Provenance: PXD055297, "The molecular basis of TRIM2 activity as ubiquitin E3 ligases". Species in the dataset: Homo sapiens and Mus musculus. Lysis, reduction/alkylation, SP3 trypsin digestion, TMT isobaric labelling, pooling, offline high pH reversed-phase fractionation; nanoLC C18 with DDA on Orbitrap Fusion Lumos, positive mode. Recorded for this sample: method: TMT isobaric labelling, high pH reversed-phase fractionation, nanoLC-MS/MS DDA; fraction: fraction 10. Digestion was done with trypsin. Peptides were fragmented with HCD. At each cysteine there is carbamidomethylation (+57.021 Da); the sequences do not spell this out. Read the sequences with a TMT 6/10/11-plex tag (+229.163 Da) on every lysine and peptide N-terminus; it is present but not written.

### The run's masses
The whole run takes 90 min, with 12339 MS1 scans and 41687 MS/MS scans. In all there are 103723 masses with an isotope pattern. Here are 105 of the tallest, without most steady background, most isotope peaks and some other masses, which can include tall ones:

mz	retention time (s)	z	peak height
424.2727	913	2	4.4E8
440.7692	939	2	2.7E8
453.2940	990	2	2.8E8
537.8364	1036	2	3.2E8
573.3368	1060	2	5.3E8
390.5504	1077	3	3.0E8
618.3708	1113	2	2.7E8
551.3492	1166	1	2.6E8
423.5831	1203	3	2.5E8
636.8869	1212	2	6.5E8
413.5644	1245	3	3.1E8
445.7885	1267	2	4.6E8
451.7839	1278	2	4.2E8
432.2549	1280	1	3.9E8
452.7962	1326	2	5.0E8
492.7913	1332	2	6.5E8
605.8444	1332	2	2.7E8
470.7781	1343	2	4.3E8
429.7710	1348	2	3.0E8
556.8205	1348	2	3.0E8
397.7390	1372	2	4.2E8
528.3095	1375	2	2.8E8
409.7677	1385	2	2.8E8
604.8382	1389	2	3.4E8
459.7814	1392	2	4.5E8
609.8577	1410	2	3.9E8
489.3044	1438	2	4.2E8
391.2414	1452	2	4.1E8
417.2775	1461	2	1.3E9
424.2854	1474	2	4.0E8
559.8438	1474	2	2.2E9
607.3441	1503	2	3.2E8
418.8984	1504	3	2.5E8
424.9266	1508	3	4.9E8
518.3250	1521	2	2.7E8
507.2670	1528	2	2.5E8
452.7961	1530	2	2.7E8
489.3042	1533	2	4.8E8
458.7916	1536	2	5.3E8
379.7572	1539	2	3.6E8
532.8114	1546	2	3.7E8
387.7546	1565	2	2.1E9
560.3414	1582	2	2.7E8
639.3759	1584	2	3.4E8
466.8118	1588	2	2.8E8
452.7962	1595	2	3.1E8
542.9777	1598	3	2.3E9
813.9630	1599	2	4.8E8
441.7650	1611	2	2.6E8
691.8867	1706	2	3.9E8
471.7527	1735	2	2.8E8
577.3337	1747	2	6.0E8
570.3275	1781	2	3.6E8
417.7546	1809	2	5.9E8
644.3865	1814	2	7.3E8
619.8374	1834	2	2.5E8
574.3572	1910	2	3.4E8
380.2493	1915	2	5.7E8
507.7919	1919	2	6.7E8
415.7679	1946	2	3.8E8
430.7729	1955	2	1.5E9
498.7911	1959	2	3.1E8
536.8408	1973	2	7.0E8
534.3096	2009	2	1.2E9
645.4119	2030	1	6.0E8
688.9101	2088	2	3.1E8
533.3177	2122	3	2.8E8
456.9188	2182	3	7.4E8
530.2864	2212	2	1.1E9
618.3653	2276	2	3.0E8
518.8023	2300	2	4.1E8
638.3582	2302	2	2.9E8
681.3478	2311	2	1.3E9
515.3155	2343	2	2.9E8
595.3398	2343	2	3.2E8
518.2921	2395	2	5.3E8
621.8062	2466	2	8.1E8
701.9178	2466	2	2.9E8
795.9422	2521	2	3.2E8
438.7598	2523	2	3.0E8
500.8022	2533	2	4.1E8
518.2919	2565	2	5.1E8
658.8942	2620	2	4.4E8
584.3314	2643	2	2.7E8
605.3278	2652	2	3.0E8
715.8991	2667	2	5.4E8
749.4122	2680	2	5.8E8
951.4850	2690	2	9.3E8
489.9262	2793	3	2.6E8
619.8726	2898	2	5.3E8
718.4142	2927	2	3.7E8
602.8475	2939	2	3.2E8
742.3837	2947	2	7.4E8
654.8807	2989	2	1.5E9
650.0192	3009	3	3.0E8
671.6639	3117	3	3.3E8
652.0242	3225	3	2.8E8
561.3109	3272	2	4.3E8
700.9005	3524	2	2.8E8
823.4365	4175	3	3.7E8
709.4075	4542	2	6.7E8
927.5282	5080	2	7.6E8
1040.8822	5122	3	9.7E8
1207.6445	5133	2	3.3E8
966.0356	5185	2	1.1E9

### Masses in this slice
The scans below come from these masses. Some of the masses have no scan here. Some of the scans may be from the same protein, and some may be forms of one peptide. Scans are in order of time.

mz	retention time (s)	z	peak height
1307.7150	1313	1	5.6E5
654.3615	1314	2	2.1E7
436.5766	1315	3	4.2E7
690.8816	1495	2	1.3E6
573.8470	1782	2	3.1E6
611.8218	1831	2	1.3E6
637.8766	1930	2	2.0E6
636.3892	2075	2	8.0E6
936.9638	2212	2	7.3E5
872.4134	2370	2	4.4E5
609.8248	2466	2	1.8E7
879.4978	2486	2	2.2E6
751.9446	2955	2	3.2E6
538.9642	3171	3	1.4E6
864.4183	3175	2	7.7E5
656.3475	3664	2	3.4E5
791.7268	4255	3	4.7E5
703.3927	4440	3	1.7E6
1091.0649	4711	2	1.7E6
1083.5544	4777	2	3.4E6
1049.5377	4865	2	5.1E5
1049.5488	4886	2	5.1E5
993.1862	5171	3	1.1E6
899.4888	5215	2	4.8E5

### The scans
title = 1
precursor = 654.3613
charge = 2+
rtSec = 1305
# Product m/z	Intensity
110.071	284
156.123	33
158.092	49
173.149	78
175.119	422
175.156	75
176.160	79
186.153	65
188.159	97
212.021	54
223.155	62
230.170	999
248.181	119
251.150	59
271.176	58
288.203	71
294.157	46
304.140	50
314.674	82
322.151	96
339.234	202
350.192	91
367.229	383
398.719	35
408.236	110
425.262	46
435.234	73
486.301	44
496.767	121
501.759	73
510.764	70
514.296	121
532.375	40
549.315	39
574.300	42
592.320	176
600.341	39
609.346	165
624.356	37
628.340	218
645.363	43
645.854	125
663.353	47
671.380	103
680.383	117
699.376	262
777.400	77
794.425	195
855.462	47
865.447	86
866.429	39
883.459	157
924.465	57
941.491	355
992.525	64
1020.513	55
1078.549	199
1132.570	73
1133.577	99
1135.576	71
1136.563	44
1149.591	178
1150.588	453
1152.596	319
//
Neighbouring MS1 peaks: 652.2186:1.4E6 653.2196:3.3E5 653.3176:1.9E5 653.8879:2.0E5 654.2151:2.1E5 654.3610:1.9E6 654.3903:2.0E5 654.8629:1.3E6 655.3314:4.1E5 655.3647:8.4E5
Peak identities: y1 +R at 175.12, y2 +I at 288.20, y3 +H at 425.26, y5 +PS at 609.35, y6 +A at 680.38, y7 +N at 794.43, y8 +F at 941.49, b1 +H at 367.23, b2 +F at 514.30, b3 +N at 628.34, b4 +A at 699.38, b4 2+ at 350.19, b5 2+ +P at 398.72, b6 +S at 883.46, b7 +H at 1020.51, b7 2+ at 510.76, y1-NH3 at 158.09, y2-NH3 at 271.18, y3-NH3 at 408.24, y5-NH3 at 592.32, y6-NH3 at 663.35, y7-NH3 at 777.40, y8-NH3 at 924.47, b6-H2O at 865.45, b6-NH3 at 866.43, b7-H2O 2+ at 501.76, a1 at 339.23, a2 at 486.30, a3 at 600.34, a4 at 671.38, a6 at 855.46, a7 at 992.53, parent-H2O 2+ at 645.36, parent-NH3 2+ at 645.85, internal-HI-CO at 223.16, internal-HI at 251.15, internal-PSH-H2O at 304.14, internal-PSH at 322.15, internal-PSHI at 435.23, imm(H) at 110.07, tag ion at 230.17
Ranking:
- HFNAPSHIR [secure, 99%]
Protein: Large ribosomal subunit protein uL24 (Rpl26, P61255)

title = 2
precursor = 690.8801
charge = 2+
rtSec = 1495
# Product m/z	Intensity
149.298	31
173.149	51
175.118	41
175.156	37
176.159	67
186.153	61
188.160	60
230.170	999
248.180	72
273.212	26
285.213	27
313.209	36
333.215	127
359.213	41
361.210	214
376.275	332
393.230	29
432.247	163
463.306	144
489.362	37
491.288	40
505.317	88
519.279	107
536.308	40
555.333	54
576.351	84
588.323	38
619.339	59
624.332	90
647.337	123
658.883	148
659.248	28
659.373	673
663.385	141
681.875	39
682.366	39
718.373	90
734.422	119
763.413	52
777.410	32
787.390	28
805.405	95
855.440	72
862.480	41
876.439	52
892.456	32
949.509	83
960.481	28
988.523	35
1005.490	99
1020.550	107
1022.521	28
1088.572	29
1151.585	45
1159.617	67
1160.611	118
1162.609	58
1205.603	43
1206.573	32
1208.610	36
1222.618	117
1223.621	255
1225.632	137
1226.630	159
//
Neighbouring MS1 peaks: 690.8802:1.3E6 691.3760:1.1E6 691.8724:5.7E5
Peak identities: y1 +K at 376.28, y2 +E at 505.32, y3 +A at 576.35, y4 +S at 663.39, y5 +A at 734.42, y6 +Q at 862.48, y7 +S at 949.51, y8 +A at 1020.55, b1 +M at 361.21, b2 +A at 432.25, b3 +S at 519.28, b4 +Q at 647.34, b5 +A at 718.37, b6 +S at 805.41, b7 +A at 876.44, b8 +E at 1005.49, b6-H2O at 787.39, a1 at 333.22, a3 at 491.29, a4 at 619.34, a6 at 777.41, parent-H2O 2+ at 681.88, parent-NH3 2+ at 682.37, tag ion at 230.17
Ranking:
- MASQASAEK [secure, 99%]
Protein: Transcription initiation factor IIB (Gtf2b, P62915)

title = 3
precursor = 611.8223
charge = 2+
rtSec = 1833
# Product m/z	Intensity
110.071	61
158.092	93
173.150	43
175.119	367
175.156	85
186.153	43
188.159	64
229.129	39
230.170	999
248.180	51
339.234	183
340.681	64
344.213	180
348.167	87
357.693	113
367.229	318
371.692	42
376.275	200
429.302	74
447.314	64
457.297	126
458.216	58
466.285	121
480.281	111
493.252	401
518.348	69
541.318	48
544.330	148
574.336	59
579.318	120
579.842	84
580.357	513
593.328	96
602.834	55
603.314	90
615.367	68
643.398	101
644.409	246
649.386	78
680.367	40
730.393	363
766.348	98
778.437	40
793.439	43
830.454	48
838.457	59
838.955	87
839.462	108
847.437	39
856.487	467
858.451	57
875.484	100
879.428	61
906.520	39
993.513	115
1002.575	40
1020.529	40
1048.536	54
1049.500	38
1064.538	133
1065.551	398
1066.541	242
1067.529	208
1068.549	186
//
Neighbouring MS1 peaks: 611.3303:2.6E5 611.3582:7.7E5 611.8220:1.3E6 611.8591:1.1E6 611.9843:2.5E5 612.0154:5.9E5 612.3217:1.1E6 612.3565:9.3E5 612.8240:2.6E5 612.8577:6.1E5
Peak identities: y1 +R at 175.12, y3 +QW[Trp->Kynurenin] at 493.25, y6 +SAD at 766.35, y7 +L at 879.43, b1 +N at 344.21, b2 +L at 457.30, b3 +S at 544.33, b4 +A at 615.37, b5 +D at 730.39, b6 +Q at 858.45, b7 +W[Trp->Kynurenin] at 1048.54, y1-NH3 at 158.09, y2-NH3 at 348.17, a2 at 429.30, a6 at 830.45, a7 at 1020.53, parent-NH3 2+ at 603.31, tag ion at 230.17
Ranking:
- NLSADQW[Trp->Kynurenin]R [probable, 90%]
Protein: Nck-associated protein 1 (Nckap1, P28660)

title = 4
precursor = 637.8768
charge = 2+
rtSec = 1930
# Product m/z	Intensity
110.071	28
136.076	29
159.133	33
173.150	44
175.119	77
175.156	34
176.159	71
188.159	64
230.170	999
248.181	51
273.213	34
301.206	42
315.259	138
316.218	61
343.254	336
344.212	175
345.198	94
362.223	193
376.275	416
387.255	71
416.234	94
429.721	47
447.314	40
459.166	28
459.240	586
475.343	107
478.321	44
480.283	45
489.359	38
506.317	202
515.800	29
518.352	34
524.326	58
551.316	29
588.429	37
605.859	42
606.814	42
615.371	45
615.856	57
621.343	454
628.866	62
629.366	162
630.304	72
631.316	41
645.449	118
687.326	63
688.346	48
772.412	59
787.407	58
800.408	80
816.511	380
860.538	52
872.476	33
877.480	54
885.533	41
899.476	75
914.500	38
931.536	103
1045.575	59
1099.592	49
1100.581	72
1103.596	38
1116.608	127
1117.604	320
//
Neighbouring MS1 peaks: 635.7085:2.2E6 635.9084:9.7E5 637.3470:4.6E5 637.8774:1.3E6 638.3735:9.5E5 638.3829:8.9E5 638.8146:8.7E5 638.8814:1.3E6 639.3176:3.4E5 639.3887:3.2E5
Peak identities: y1 +K at 376.28, y2 +V at 475.34, y3 +L at 588.43, y4 +G at 645.45, y6 +GN at 816.51, y7 +N[Deamidated] at 931.54, b1 +N at 344.21, b2 +N[Deamidated] at 459.24, b4 +GN at 630.30, b5 +G at 687.33, b6 +L at 800.41, b7 +V at 899.48, a1 at 316.22, a6 at 772.41, parent-H2O 2+ at 628.87, parent-NH3 2+ at 629.37, tag ion at 230.17
Ranking:
- NN[Deamidated]GNGLVK [secure, 99%]
Protein: RNA-binding protein 12 (Rbm12, Q8R4X3)

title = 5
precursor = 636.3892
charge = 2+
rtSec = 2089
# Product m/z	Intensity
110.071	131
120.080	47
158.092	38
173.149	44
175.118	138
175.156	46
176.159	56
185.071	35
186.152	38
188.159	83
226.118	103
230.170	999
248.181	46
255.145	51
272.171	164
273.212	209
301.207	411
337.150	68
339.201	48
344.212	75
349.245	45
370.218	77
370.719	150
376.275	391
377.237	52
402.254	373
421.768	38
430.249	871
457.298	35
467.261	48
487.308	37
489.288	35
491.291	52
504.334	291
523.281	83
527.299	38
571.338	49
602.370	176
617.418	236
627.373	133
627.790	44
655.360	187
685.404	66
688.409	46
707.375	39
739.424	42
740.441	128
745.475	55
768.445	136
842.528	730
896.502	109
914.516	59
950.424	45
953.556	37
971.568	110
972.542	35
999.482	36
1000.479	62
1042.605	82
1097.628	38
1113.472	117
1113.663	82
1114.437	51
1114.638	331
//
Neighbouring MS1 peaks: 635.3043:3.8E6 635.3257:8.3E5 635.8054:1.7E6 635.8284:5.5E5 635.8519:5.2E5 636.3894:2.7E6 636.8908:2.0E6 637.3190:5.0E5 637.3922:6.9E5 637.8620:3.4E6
Peak identities: y1 +K at 376.28, y2 +Q at 504.33, y3 +L at 617.42, y4 +Q at 745.48, y5 +P at 842.53, y5 2+ at 421.77, y6 +E at 971.57, b1 +A at 301.21, b2 +E at 430.25, b3 +P at 527.30, b4 +Q at 655.36, b5 +L at 768.45, b6 +Q at 896.50, y2-NH3 at 487.31, y6-H2O at 953.56, a1 at 273.21, a2 at 402.25, internal-PQ at 226.12, internal-PQL at 339.20, internal-PQLQ at 467.26, tag ion at 230.17
Ranking:
- AEPQLQK [secure, 98%]
Protein: Beta-hexosaminidase subunit beta (Hexb, P20060)

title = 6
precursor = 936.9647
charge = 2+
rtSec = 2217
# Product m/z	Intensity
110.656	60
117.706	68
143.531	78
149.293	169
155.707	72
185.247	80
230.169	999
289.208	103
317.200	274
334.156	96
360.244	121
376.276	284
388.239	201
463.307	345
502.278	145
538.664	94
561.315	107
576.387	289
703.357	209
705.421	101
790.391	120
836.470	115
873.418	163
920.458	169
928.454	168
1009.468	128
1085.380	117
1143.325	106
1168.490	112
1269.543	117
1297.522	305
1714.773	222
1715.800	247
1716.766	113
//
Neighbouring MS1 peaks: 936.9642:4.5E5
Peak identities: y1 +K at 376.28, y2 +S at 463.31, y3 +L at 576.39, y4 +E at 705.42, y5 +M at 836.47, b1 +S at 317.20, b2 +A at 388.24, b3 +N at 502.28, b5 +SN at 703.36, b6 +S at 790.39, b9 +SCM at 1168.49, b10 +E at 1297.52, a1 at 289.21, a2 at 360.24, a10 at 1269.54, parent-NH3 2+ at 928.45, tag ion at 230.17
Ranking:
- SANSNSSCMELSK [secure, 99%]
Protein: Phosphoribosyl pyrophosphate synthase-associated protein 2 (Prpsap2, Q8R574)

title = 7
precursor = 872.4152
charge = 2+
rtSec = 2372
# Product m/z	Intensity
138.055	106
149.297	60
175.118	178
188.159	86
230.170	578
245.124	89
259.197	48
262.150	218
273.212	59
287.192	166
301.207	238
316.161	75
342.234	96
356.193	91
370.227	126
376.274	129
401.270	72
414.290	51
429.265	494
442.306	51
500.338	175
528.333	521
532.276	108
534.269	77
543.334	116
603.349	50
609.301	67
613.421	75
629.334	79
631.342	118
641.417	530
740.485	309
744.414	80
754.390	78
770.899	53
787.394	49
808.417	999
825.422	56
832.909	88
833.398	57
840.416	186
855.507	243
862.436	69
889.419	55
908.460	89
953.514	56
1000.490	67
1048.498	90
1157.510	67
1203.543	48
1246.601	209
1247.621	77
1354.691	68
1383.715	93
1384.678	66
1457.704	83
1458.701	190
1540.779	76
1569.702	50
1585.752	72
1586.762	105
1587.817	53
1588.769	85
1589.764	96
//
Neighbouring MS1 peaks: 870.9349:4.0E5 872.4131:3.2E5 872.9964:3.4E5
Peak identities: y1 +R at 175.12, y2 +S at 262.15, y5 +AFE at 609.30, b1 +G at 287.19, b7 at 889.42, b13 at 1569.70, y2-NH3 at 245.12, y8-CH4SO at 862.44, y10-CH4SO at 1048.50, y12-CH4SO at 1246.60, b2-CH4SO at 370.23, b6-CH4SO at 754.39, b7-CH4SO at 825.42, a1 at 259.20, parent-CH4SO 2+ at 840.42, tag ion at 230.17
Ranking:
- GM[Oxidation]PTGEAM[Oxidation]VAFESR [probable, 90%]
Protein: RNA-binding protein 12 (Rbm12, Q8R4X3)

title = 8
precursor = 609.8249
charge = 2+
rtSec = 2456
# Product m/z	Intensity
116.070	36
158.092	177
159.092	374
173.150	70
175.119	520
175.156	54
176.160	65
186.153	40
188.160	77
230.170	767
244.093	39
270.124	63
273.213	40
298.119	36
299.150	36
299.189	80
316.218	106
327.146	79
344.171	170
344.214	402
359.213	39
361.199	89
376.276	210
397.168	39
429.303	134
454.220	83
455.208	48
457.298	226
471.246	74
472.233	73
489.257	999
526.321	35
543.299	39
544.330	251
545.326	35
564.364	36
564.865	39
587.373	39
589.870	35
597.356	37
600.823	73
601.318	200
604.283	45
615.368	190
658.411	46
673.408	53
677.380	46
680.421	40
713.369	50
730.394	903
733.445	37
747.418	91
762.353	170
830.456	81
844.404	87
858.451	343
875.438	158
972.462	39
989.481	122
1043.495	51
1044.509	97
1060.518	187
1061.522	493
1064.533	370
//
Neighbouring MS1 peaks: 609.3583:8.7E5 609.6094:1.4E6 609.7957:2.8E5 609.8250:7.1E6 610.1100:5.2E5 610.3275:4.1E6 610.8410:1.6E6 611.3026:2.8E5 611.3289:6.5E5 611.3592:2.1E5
Against scan 3, the neutral mass is about 3.99 Da lighter. Shared peaks include scan 3's b1, b2, b3, b4, b5, b6 and y1. Shifted by that mass: scan 3's y3 to 489.26, y6 to 762.35, y7 to 875.44.
Peak identities: y1 +R at 175.12, y2 +W at 361.20, y3 +Q at 489.26, y4 +D at 604.28, y6 +SA at 762.35, y7 +L at 875.44, b1 +N at 344.21, b2 +L at 457.30, b3 +S at 544.33, b4 +A at 615.37, b5 +D at 730.39, b6 +Q at 858.45, y1-NH3 at 158.09, y2-NH3 at 344.17, y3-H2O at 471.25, y3-NH3 at 472.23, b3-H2O at 526.32, b4-H2O at 597.36, b5-NH3 at 713.37, a1 at 316.22, a2 at 429.30, a4 at 587.37, a6 at 830.46, parent-H2O 2+ at 600.82, parent-NH3 2+ at 601.32, internal-DQ at 244.09, imm(W) at 159.09, tag ion at 230.17
Ranking:
- NLSADQWR [secure, 99%]
Protein: Nck-associated protein 1 (Nckap1, P28660)

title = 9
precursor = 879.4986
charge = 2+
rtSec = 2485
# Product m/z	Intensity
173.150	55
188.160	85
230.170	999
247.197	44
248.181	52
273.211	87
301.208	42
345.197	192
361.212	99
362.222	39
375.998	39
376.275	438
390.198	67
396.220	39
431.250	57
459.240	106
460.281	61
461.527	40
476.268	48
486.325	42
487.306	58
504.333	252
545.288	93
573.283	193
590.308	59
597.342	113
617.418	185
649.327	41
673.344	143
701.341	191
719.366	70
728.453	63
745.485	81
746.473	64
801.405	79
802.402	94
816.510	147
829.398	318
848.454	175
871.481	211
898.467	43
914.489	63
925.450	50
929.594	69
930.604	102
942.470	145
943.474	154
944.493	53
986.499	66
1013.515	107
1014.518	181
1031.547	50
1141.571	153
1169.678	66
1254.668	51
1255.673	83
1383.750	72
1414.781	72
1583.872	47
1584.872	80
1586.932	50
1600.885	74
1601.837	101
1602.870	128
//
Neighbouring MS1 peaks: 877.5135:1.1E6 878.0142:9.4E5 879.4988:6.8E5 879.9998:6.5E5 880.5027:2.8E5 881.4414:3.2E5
Peak identities: y1 +K at 376.28, y2 +Q at 504.33, y3 +L at 617.42, y4 +Q at 745.49, y5 +A at 816.51, y6 +L at 929.59, b1 +N[Deamidated] at 345.20, b2 +N at 459.24, b3 +N at 573.28, b4 +Q at 701.34, b5 +Q at 829.40, b6 +L at 942.47, b7 +A at 1013.52, b8 +Q at 1141.57, b9 +L at 1254.67, y2-H2O at 486.33, y2-NH3 at 487.31, y4-NH3 at 728.45, b6-NH3 at 925.45, a2 at 431.25, a3 at 545.29, a4 at 673.34, a5 at 801.41, a6 at 914.49, tag ion at 230.17, b6 M+1 at 943.47
Ranking:
- N[Deamidated]NNQQLAQLQK [probable, 95%]
Protein: Nck-associated protein 1 (Nckap1, P28660)

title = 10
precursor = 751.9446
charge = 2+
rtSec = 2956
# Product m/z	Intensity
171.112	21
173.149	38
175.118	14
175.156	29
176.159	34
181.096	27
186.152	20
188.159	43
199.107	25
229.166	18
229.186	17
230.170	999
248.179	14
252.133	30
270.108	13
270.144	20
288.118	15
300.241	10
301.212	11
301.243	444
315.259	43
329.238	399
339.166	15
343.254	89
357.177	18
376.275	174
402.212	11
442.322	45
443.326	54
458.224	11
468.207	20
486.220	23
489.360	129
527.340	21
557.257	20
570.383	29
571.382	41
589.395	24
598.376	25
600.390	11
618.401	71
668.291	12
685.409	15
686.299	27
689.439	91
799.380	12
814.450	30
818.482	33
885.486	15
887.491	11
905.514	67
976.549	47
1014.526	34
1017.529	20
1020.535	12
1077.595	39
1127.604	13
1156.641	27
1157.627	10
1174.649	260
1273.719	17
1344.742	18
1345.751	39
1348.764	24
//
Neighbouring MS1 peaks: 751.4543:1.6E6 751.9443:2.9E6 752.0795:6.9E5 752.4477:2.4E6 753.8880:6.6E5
Peak identities: y1 +K at 376.28, y2 +L at 489.36, y3 +E at 618.40, y4 +A at 689.44, y5 +E at 818.48, y6 +S at 905.51, y7 +A at 976.55, y8 +T at 1077.60, y9 +P at 1174.65, b1 +V at 329.24, b3 +PT at 527.34, b4 +A at 598.38, b5 +S at 685.41, b6 +E at 814.45, b7 +A at 885.49, b8 +E at 1014.53, b9 +L at 1127.60, y3-H2O at 600.39, y9-H2O at 1156.64, y9-NH3 at 1157.63, a1 at 301.24, a4 at 570.38, internal-PT-CO at 171.11, internal-PT-H2O at 181.10, internal-PT at 199.11, internal-PTA-H2O at 252.13, internal-ASE-H2O at 270.11, internal-PTA at 270.14, internal-ASE at 288.12, internal-PTAS at 357.18, internal-PTASE at 486.22, internal-PTASEA at 557.26, tag ion at 230.17
Ranking:
- VPTASEAELK [secure, 99%]
Protein: Lactosylceramide alpha-2,3-sialyltransferase (St3gal5, O88829)

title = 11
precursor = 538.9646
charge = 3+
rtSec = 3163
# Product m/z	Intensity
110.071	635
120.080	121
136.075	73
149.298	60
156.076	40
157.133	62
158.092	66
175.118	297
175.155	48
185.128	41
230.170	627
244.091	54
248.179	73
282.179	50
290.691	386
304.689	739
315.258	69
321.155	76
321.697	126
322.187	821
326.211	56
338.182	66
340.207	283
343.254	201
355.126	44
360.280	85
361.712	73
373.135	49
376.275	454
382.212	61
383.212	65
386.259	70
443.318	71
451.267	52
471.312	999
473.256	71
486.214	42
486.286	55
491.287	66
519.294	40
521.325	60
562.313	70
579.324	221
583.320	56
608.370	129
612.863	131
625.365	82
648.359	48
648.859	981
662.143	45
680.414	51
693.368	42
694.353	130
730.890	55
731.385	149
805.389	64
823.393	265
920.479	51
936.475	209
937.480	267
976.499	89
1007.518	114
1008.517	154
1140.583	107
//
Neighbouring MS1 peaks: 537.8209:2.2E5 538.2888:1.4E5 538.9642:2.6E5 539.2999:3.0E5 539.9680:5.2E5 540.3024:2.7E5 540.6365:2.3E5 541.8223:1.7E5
Peak identities: y1 +R at 175.12, y2 +Y at 338.18, y3 +I at 451.27, y4 +Q at 579.32, y5 +D at 694.35, y6 +E at 823.39, y7 +L at 936.48, y8 +A at 1007.52, b1 +L at 343.25, b2 +Q at 471.31, b3 +H at 608.37, b3 2+ at 304.69, b4 2+ +A at 340.21, y1-NH3 at 158.09, y2-NH3 at 321.16, y6-H2O at 805.39, a1 at 315.26, a2 at 443.32, internal-AL-CO at 157.13, internal-AL at 185.13, internal-DQ at 244.09, internal-HAL at 322.19, internal-EDQ-H2O at 355.13, internal-EDQ at 373.14, imm(H) at 110.07, imm(Y) at 136.08, tag ion at 230.17
Ranking:
- LQHALEDQIYR [secure, 99%]
Protein: Nonsense-mediated mRNA decay factor SMG8 (Smg8, Q8VE18)

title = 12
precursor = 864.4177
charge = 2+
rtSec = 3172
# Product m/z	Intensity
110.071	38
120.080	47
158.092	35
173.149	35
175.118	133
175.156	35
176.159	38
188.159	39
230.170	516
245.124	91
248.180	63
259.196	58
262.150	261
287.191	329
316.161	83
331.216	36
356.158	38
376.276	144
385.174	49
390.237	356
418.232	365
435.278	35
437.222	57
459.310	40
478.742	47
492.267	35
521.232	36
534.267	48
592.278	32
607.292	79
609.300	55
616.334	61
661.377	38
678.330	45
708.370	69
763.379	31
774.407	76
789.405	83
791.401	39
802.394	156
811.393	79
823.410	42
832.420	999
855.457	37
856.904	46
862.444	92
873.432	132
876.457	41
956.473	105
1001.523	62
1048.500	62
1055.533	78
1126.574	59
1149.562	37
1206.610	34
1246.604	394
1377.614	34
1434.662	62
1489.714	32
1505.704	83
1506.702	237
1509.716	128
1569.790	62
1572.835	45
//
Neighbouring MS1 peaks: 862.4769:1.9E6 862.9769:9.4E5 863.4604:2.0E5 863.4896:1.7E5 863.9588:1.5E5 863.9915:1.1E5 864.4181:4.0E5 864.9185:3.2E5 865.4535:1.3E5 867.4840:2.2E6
Compared with scan 7, the neutral mass is about 16.00 Da lighter. Recurring here: scan 7's b1, y1, y2 and y5. Moved by the same mass: that scan's b7 to 873.43.
Peak identities: y1 +R at 175.12, y2 +S at 262.15, y5 +AFE at 609.30, y6 +V at 708.37, b1 +G at 287.19, b2 +M at 418.23, b4 +PT at 616.33, b6 +GE at 802.39, b7 +A at 873.43, y1-NH3 at 158.09, y2-NH3 at 245.12, y4-NH3 at 521.23, y5-NH3 at 592.28, y7-CH4SO at 791.40, y8-CH4SO at 862.44, y10-CH4SO at 1048.50, y12-CH4SO at 1246.60, b8-CH4SO at 956.47, b9-CH4SO at 1055.53, b10-CH4SO at 1126.57, b13-CH4SO at 1489.71, a1 at 259.20, a2 at 390.24, parent-CH4SO 2+ at 832.42, internal-PTGE at 385.17, imm(F) at 120.08, tag ion at 230.17
Ranking:
- GMPTGEAM[Oxidation]VAFESR [secure, 99%]
Protein: RNA-binding protein 12 (Rbm12, Q8R4X3)

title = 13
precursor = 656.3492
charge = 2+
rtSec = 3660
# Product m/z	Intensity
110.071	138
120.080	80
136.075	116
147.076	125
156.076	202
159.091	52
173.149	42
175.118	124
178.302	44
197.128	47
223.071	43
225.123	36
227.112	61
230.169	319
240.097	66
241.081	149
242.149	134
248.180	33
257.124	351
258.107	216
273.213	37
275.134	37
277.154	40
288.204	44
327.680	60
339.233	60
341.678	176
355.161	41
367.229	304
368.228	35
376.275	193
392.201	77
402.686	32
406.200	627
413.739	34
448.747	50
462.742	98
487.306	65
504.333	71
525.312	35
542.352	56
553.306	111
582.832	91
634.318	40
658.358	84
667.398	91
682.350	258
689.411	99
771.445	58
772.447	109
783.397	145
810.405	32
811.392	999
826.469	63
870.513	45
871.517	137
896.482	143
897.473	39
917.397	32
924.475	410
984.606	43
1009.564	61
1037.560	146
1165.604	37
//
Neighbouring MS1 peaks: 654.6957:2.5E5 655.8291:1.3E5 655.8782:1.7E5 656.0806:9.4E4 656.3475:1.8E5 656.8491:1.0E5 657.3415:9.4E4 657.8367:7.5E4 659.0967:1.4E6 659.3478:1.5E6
Peak identities: y1 +Q at 147.08, y2 +Q at 275.13, b1 +H at 367.23, b2 +W at 553.31, b3 +E at 682.35, b4 +E at 811.39, b4 2+ at 406.20, b5 +I at 924.48, b5 2+ at 462.74, b6 +L at 1037.56, y2-H2O at 257.12, y2-NH3 at 258.11, a1 at 339.23, a2 at 525.31, a4 at 783.40, a5 at 896.48, a6 at 1009.56, internal-LQ at 242.15, imm(H) at 110.07, imm(W) at 159.09, tag ion at 230.17
Ranking:
- HWEEILQQ [secure, 99%]
Protein: Dynamin-like GTPase OPA1, mitochondrial (Opa1, P58281)

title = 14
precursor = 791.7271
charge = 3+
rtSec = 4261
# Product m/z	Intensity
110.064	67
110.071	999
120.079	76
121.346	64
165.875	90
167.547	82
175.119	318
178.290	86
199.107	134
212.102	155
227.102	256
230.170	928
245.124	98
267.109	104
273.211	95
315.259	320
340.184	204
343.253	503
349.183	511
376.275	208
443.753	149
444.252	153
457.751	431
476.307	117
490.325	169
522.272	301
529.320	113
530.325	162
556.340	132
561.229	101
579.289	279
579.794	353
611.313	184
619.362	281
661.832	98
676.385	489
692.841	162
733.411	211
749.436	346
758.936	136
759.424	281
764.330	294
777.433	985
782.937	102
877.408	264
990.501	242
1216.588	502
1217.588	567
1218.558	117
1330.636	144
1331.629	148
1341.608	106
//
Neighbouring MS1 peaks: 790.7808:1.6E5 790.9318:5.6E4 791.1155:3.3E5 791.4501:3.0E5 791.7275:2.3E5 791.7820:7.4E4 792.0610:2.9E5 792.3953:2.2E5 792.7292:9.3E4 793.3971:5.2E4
Peak identities: no assignments
Ranking: no confident match

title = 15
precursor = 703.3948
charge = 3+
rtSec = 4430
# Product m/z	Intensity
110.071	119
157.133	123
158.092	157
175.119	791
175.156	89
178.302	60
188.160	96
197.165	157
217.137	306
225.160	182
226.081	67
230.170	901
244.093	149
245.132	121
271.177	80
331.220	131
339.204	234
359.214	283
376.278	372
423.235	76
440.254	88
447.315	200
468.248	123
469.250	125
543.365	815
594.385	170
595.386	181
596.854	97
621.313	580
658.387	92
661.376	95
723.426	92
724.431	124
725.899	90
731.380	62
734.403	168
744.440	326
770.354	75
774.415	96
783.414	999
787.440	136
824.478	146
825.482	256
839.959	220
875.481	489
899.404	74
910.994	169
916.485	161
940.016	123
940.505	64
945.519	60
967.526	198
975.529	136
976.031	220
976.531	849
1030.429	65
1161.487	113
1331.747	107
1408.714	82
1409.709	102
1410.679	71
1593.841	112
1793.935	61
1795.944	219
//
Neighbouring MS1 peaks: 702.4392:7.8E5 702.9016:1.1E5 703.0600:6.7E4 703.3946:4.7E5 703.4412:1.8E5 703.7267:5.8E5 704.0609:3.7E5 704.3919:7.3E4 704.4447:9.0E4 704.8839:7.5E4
Peak identities: y1 +R at 175.12, y5 at 543.37, y6 +D at 658.39, y7 +E at 787.44, y8 +E at 916.49, y11 2+ +LTK at 744.44, b1 +E at 359.21, b3 +FD at 621.31, b4 +L at 734.40, b6 2+ +TK at 596.85, b7 2+ +E at 661.38, b8 2+ +E at 725.90, b9 2+ +D at 783.41, b10 2+ +L at 839.96, b11 2+ +A at 875.48, b12 2+ +A at 910.99, b13 2+ +L at 967.53, y1-NH3 at 158.09, y2-NH3 at 271.18, b9-H2O 2+ at 774.42, a1 at 331.22, internal-KEED at 731.38, tag ion at 230.17
Ranking:
- EFDLTKEEDLAALR [secure, 99%]
Protein: Dynamin-like GTPase OPA1, mitochondrial (Opa1, P58281)

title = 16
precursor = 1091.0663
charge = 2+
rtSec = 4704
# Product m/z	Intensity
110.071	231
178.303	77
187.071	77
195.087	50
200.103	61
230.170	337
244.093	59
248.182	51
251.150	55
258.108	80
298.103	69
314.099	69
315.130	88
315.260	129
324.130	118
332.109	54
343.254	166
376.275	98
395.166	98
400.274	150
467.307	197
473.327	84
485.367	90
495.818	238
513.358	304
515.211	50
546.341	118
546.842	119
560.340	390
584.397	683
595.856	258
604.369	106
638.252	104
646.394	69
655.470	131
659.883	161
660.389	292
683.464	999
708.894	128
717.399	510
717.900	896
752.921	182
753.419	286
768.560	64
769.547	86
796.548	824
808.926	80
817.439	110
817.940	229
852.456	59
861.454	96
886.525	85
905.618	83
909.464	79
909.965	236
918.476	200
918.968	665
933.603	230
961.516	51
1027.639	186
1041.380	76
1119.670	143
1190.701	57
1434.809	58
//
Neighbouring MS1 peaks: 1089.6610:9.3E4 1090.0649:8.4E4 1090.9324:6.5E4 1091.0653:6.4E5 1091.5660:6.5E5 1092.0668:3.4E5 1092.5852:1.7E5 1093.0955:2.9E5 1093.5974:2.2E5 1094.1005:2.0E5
Peak identities: b1 +L at 343.25, b2 +G at 400.27, b3 +I at 513.36, b4 +A at 584.40, b5 +V at 683.46, b6 +I at 796.55, b7 +H at 933.60, b9 +GE at 1119.67, b9 2+ at 560.34, b10 +A at 1190.70, b10 2+ at 595.86, b11 2+ +Q at 659.88, b12 2+ +D at 717.40, b13 2+ +A at 752.92, b14 2+ +E at 817.44, b16 2+ +SD at 918.48, b12-NH3 2+ at 708.89, b14-NH3 2+ at 808.93, b16-H2O 2+ at 909.46, a1 at 315.26, a3 at 485.37, a5 at 655.47, internal-GE at 187.07, internal-HG at 195.09, internal-AQ at 200.10, internal-QD at 244.09, internal-IH at 251.15, internal-GEA at 258.11, internal-ESD-H2O at 314.10, internal-AQD at 315.13, internal-HGE at 324.13, internal-ESD at 332.11, internal-HGEA at 395.17, imm(H) at 110.07, tag ion at 230.17, b13 2+ M+1 at 753.42
Ranking:
- LGIAVIHGEAQDAESDLVD [secure, 99%]
Protein: Phosphoribosyl pyrophosphate synthase-associated protein 2 (Prpsap2, Q8R574)

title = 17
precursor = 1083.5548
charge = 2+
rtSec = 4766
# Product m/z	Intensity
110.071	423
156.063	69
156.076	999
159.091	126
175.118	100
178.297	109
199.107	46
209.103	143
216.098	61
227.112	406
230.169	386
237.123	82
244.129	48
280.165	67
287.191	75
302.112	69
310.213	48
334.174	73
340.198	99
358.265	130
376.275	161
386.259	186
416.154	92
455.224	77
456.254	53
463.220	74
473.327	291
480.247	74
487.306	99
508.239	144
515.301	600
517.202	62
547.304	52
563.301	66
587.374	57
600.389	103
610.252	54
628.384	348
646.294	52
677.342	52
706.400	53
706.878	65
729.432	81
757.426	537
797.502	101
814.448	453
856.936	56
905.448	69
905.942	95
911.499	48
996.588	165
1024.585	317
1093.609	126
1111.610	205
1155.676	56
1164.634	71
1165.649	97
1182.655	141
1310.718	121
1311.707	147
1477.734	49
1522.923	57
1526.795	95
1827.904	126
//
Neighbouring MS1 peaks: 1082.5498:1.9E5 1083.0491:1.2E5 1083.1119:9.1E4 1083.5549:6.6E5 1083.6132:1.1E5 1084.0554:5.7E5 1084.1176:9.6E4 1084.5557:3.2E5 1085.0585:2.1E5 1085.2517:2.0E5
Peak identities: y1 +H at 156.08, y2 +A at 227.11, y3 +I at 340.20, y4 +D at 455.22, b1 +G at 287.19, b2 +V at 386.26, b3 +E at 515.30, b4 +I at 628.38, b5 +E at 757.43, b6 +G at 814.45, b7 +P at 911.50, b8 +L at 1024.59, b9 +S at 1111.61, b10 +A at 1182.66, b11 +Q at 1310.72, y2-H2O at 209.10, b9-H2O at 1093.61, b10-H2O at 1164.63, a2 at 358.27, a3 at 487.31, a4 at 600.39, a5 at 729.43, a8 at 996.59, internal-TN at 216.10, internal-WD at 302.11, internal-NWD at 416.15, internal-TNWD at 517.20, imm(H) at 110.07, imm(W) at 159.09, tag ion at 230.17
Ranking:
- GVEIEGPLSAQTNWDIAH [secure, 99%]
Protein: Proteasome subunit beta type-4 (Psmb4, P99026)

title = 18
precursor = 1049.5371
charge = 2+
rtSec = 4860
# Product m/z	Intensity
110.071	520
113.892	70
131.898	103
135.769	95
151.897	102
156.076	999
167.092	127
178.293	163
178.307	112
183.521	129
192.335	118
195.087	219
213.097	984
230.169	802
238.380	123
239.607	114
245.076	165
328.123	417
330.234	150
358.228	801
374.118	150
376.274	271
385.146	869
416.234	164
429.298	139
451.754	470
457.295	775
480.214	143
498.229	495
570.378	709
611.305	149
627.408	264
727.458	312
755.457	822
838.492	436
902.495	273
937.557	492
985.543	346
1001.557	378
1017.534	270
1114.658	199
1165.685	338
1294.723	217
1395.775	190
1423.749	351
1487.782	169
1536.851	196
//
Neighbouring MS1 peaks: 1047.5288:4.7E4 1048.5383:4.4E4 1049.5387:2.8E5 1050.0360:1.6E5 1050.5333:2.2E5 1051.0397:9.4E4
Peak identities: y1 +H at 156.08, y2 +G at 213.10, y3 +D at 328.12, y4 +G at 385.15, y5 +L at 498.23, y6 +L at 611.31, b1 +Q at 358.23, b2 +V at 457.30, b3 +L at 570.38, b4 +G at 627.41, b5 +Q at 755.46, b6 +M[Oxidation] at 902.50, b7 +V at 1001.56, b8 +I at 1114.66, y2-H2O at 195.09, y5-H2O at 480.21, b6-CH4SO at 838.49, b7-CH4SO at 937.56, b10-CH4SO at 1294.72, b11-CH4SO at 1423.75, b12-CH4SO at 1536.85, a1 at 330.23, a2 at 429.30, a5 at 727.46, parent-CH4SO 2+ at 1017.53, internal-DE at 245.08, internal-DEE at 374.12, imm(H) at 110.07, tag ion at 230.17
Ranking:
- QVLGQM[Oxidation]VIDEELLGDGH [secure, 99%]
Protein: Proteasome subunit beta type-4 (Psmb4, P99026)

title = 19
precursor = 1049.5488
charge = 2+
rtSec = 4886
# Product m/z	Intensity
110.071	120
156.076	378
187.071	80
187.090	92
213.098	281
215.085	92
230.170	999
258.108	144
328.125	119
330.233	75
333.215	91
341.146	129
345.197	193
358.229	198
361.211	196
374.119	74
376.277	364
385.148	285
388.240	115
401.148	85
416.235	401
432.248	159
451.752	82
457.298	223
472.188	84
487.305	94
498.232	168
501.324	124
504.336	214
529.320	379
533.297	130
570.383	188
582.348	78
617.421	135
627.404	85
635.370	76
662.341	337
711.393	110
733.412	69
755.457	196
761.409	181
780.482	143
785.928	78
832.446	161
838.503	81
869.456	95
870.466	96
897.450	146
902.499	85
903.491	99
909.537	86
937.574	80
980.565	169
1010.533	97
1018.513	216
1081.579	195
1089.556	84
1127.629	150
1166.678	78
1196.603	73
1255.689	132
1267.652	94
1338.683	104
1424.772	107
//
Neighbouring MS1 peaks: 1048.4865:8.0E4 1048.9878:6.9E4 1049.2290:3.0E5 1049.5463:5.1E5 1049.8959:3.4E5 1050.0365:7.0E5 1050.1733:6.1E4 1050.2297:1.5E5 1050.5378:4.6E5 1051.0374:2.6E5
Same precursor as scan 18 and at about the same time. The peaks in common include that scan's b4, b5, b6, y1, y2, y3, y4 and y5.
Peak identities: y1 +H at 156.08, y2 +G at 213.10, y3 +D at 328.13, y4 +G at 385.15, y5 +L at 498.23, b1 +Q at 358.23, b2 +V at 457.30, b3 +L at 570.38, b4 +G at 627.40, b5 +Q at 755.46, b6 +M[Oxidation] at 902.50, b6-CH4SO at 838.50, b7-CH4SO at 937.57, a1 at 330.23, internal-DEE at 374.12, imm(H) at 110.07, tag ion at 230.17
Ranking:
- QVLGQM[Oxidation]VIDEELLGDGH [probable, 90%]
Protein: Proteasome subunit beta type-4 (Psmb4, P99026)

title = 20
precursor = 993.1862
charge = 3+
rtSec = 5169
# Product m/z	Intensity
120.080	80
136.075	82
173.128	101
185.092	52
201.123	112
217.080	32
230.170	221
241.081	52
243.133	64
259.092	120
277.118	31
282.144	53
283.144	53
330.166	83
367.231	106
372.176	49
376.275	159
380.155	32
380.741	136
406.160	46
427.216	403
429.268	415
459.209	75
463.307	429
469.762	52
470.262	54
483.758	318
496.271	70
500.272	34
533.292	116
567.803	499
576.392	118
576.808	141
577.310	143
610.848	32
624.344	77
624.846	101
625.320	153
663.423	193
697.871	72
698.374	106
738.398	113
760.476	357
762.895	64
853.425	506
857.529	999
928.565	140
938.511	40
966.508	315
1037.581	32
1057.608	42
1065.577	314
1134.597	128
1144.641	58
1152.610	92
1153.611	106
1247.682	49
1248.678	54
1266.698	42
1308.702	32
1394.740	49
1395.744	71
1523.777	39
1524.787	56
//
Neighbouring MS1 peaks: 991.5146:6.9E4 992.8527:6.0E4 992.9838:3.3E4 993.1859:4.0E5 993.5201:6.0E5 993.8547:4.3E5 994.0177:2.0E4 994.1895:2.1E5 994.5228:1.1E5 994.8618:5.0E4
Peak identities: y1 +K at 376.28, y2 +S at 463.31, y3 +I at 576.39, y4 +S at 663.42, y5 +P at 760.48, y5 2+ at 380.74, y6 +P at 857.53, y6 2+ at 429.27, y7 +A at 928.57, y8 +E at 1057.61, y9 +S at 1144.64, b1 +H at 367.23, b2 +E at 496.27, b3 +E at 625.32, b4 +I at 738.40, b5 +D at 853.43, b5 2+ at 427.22, b6 +L at 966.51, b6 2+ at 483.76, b7 +V at 1065.58, b7 2+ at 533.29, b8 +S at 1152.61, b8 2+ at 576.81, b10 +LE at 1394.74, b10 2+ at 697.87, b11 +E at 1523.78, b8-H2O at 1134.60, b8-H2O 2+ at 567.80, b9-H2O at 1247.68, b9-H2O 2+ at 624.34, a6 at 938.51, a7 at 1037.58, internal-SL-CO at 173.13, internal-PS at 185.09, internal-SL at 201.12, internal-SE at 217.08, internal-EE-H2O at 241.08, internal-EI at 243.13, internal-EE at 259.09, internal-EF at 277.12, internal-PPS at 282.14, internal-SLE at 330.17, internal-EEI at 372.18, internal-EEF at 406.16, internal-SLEE at 459.21, imm(F) at 120.08, imm(Y) at 136.08, tag ion at 230.17, b8 2+ M+1 at 577.31, b9-H2O 2+ M+1 at 624.85, b10 2+ M+1 at 698.37, b8 M+1 at 1153.61, b9-H2O M+1 at 1248.68, b10 M+1 at 1395.74, b11 M+1 at 1524.79
Ranking:
- HEEIDLVSLEEFYSEAPPSISK [secure, 99%]
Protein: THO complex subunit 5 homolog (Thoc5, Q8BKT7)

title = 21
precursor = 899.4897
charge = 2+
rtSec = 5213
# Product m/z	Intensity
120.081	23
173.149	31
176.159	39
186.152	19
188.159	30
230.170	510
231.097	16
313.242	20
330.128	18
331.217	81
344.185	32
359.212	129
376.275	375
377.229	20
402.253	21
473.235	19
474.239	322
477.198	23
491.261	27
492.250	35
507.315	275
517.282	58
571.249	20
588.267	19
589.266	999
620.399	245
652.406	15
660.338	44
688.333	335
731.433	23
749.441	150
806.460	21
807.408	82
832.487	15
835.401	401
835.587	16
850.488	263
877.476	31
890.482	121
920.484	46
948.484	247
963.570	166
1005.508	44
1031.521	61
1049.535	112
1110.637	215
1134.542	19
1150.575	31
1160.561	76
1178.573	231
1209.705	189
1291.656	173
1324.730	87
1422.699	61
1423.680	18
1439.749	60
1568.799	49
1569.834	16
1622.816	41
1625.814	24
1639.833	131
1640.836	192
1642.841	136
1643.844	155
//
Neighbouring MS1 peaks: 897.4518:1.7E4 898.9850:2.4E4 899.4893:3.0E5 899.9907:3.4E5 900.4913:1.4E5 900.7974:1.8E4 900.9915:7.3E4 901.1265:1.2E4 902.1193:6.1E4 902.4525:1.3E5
Peak identities: y1 +K at 376.28, y2 +M at 507.32, y3 +L at 620.40, y4 +E at 749.44, y5 +T at 850.49, y6 +L at 963.57, y7 +F at 1110.64, y8 +V at 1209.71, y9 +D at 1324.73, y10 +D at 1439.75, b1 +E at 359.21, b2 +D at 474.24, b3 +D at 589.27, b4 +V at 688.33, b5 +F at 835.40, b6 +L at 948.48, b7 +T at 1049.54, b8 +E at 1178.57, b9 +L at 1291.66, b10 +M at 1422.70, y4-H2O at 731.43, y5-H2O at 832.49, b3-H2O at 571.25, b7-H2O at 1031.52, b8-H2O at 1160.56, a1 at 331.22, a4 at 660.34, a5 at 807.41, a6 at 920.48, a8 at 1150.58, parent-H2O 2+ at 890.48, internal-TE at 231.10, internal-DDV at 330.13, internal-DDVF at 477.20, imm(F) at 120.08, tag ion at 230.17
Ranking:
- EDDVFLTELMK [secure, 99%]
Protein: Rabankyrin-5 (Ankfy1, Q810B6)

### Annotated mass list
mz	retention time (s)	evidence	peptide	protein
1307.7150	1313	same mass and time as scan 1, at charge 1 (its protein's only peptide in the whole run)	HFNAPSHIR	Rpl26 (rests on one peptide)
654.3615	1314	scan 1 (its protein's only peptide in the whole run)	HFNAPSHIR	Rpl26 (rests on one peptide)
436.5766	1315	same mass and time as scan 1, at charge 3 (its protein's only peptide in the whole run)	HFNAPSHIR	Rpl26 (rests on one peptide)
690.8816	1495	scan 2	MASQASAEK	Gtf2b
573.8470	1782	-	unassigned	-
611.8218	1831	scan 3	NLSADQW[Trp->Kynurenin]R	Nckap1
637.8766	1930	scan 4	NN[Deamidated]GNGLVK	Rbm12
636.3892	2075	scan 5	AEPQLQK	Hexb
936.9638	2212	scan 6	SANSNSSCMELSK	Prpsap2
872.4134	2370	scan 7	GM[Oxidation]PTGEAM[Oxidation]VAFESR	Rbm12
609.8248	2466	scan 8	NLSADQWR	Nckap1
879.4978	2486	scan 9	N[Deamidated]NNQQLAQLQK	Nckap1
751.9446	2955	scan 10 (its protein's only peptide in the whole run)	VPTASEAELK	St3gal5 (rests on one peptide)
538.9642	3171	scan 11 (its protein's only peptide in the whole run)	LQHALEDQIYR	Smg8 (rests on one peptide)
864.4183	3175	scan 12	GMPTGEAM[Oxidation]VAFESR	Rbm12
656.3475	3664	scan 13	HWEEILQQ	Opa1
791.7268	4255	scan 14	unassigned	-
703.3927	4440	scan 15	EFDLTKEEDLAALR	Opa1
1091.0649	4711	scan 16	LGIAVIHGEAQDAESDLVD	Prpsap2
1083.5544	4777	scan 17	GVEIEGPLSAQTNWDIAH	Psmb4
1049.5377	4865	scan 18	QVLGQM[Oxidation]VIDEELLGDGH	Psmb4
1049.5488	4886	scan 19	QVLGQM[Oxidation]VIDEELLGDGH	Psmb4
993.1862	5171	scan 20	HEEIDLVSLEEFYSEAPPSISK	Thoc5
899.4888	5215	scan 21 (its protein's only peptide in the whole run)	EDDVFLTELMK	Ankfy1 (rests on one peptide)

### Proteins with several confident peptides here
- Scans 3, 8 and 9: 2 peptides of Nck-associated protein 1 (Nckap1, P28660). These scans cover residues 71-81 and 218-225 of its 1128 residues.
- Scans 4, 7 and 12: 2 peptides of RNA-binding protein 12 (Rbm12, Q8R4X3). These scans cover residues 342-349 and 954-967 of its 992 residues.
- Scans 6 and 16: 2 peptides of Phosphoribosyl pyrophosphate synthase-associated protein 2 (Prpsap2, Q8R574). These scans cover residues 24-36 and 205-223 of its 369 residues.
- Scans 13 and 15: 2 peptides of Dynamin-like GTPase OPA1, mitochondrial (Opa1, P58281). These scans cover residues 347-360 and 615-622 of its 960 residues.
- Scans 17, 18 and 19: 2 peptides of Proteasome subunit beta type-4 (Psmb4, P99026). These scans cover residues 110-126 and 241-258 of its 264 residues.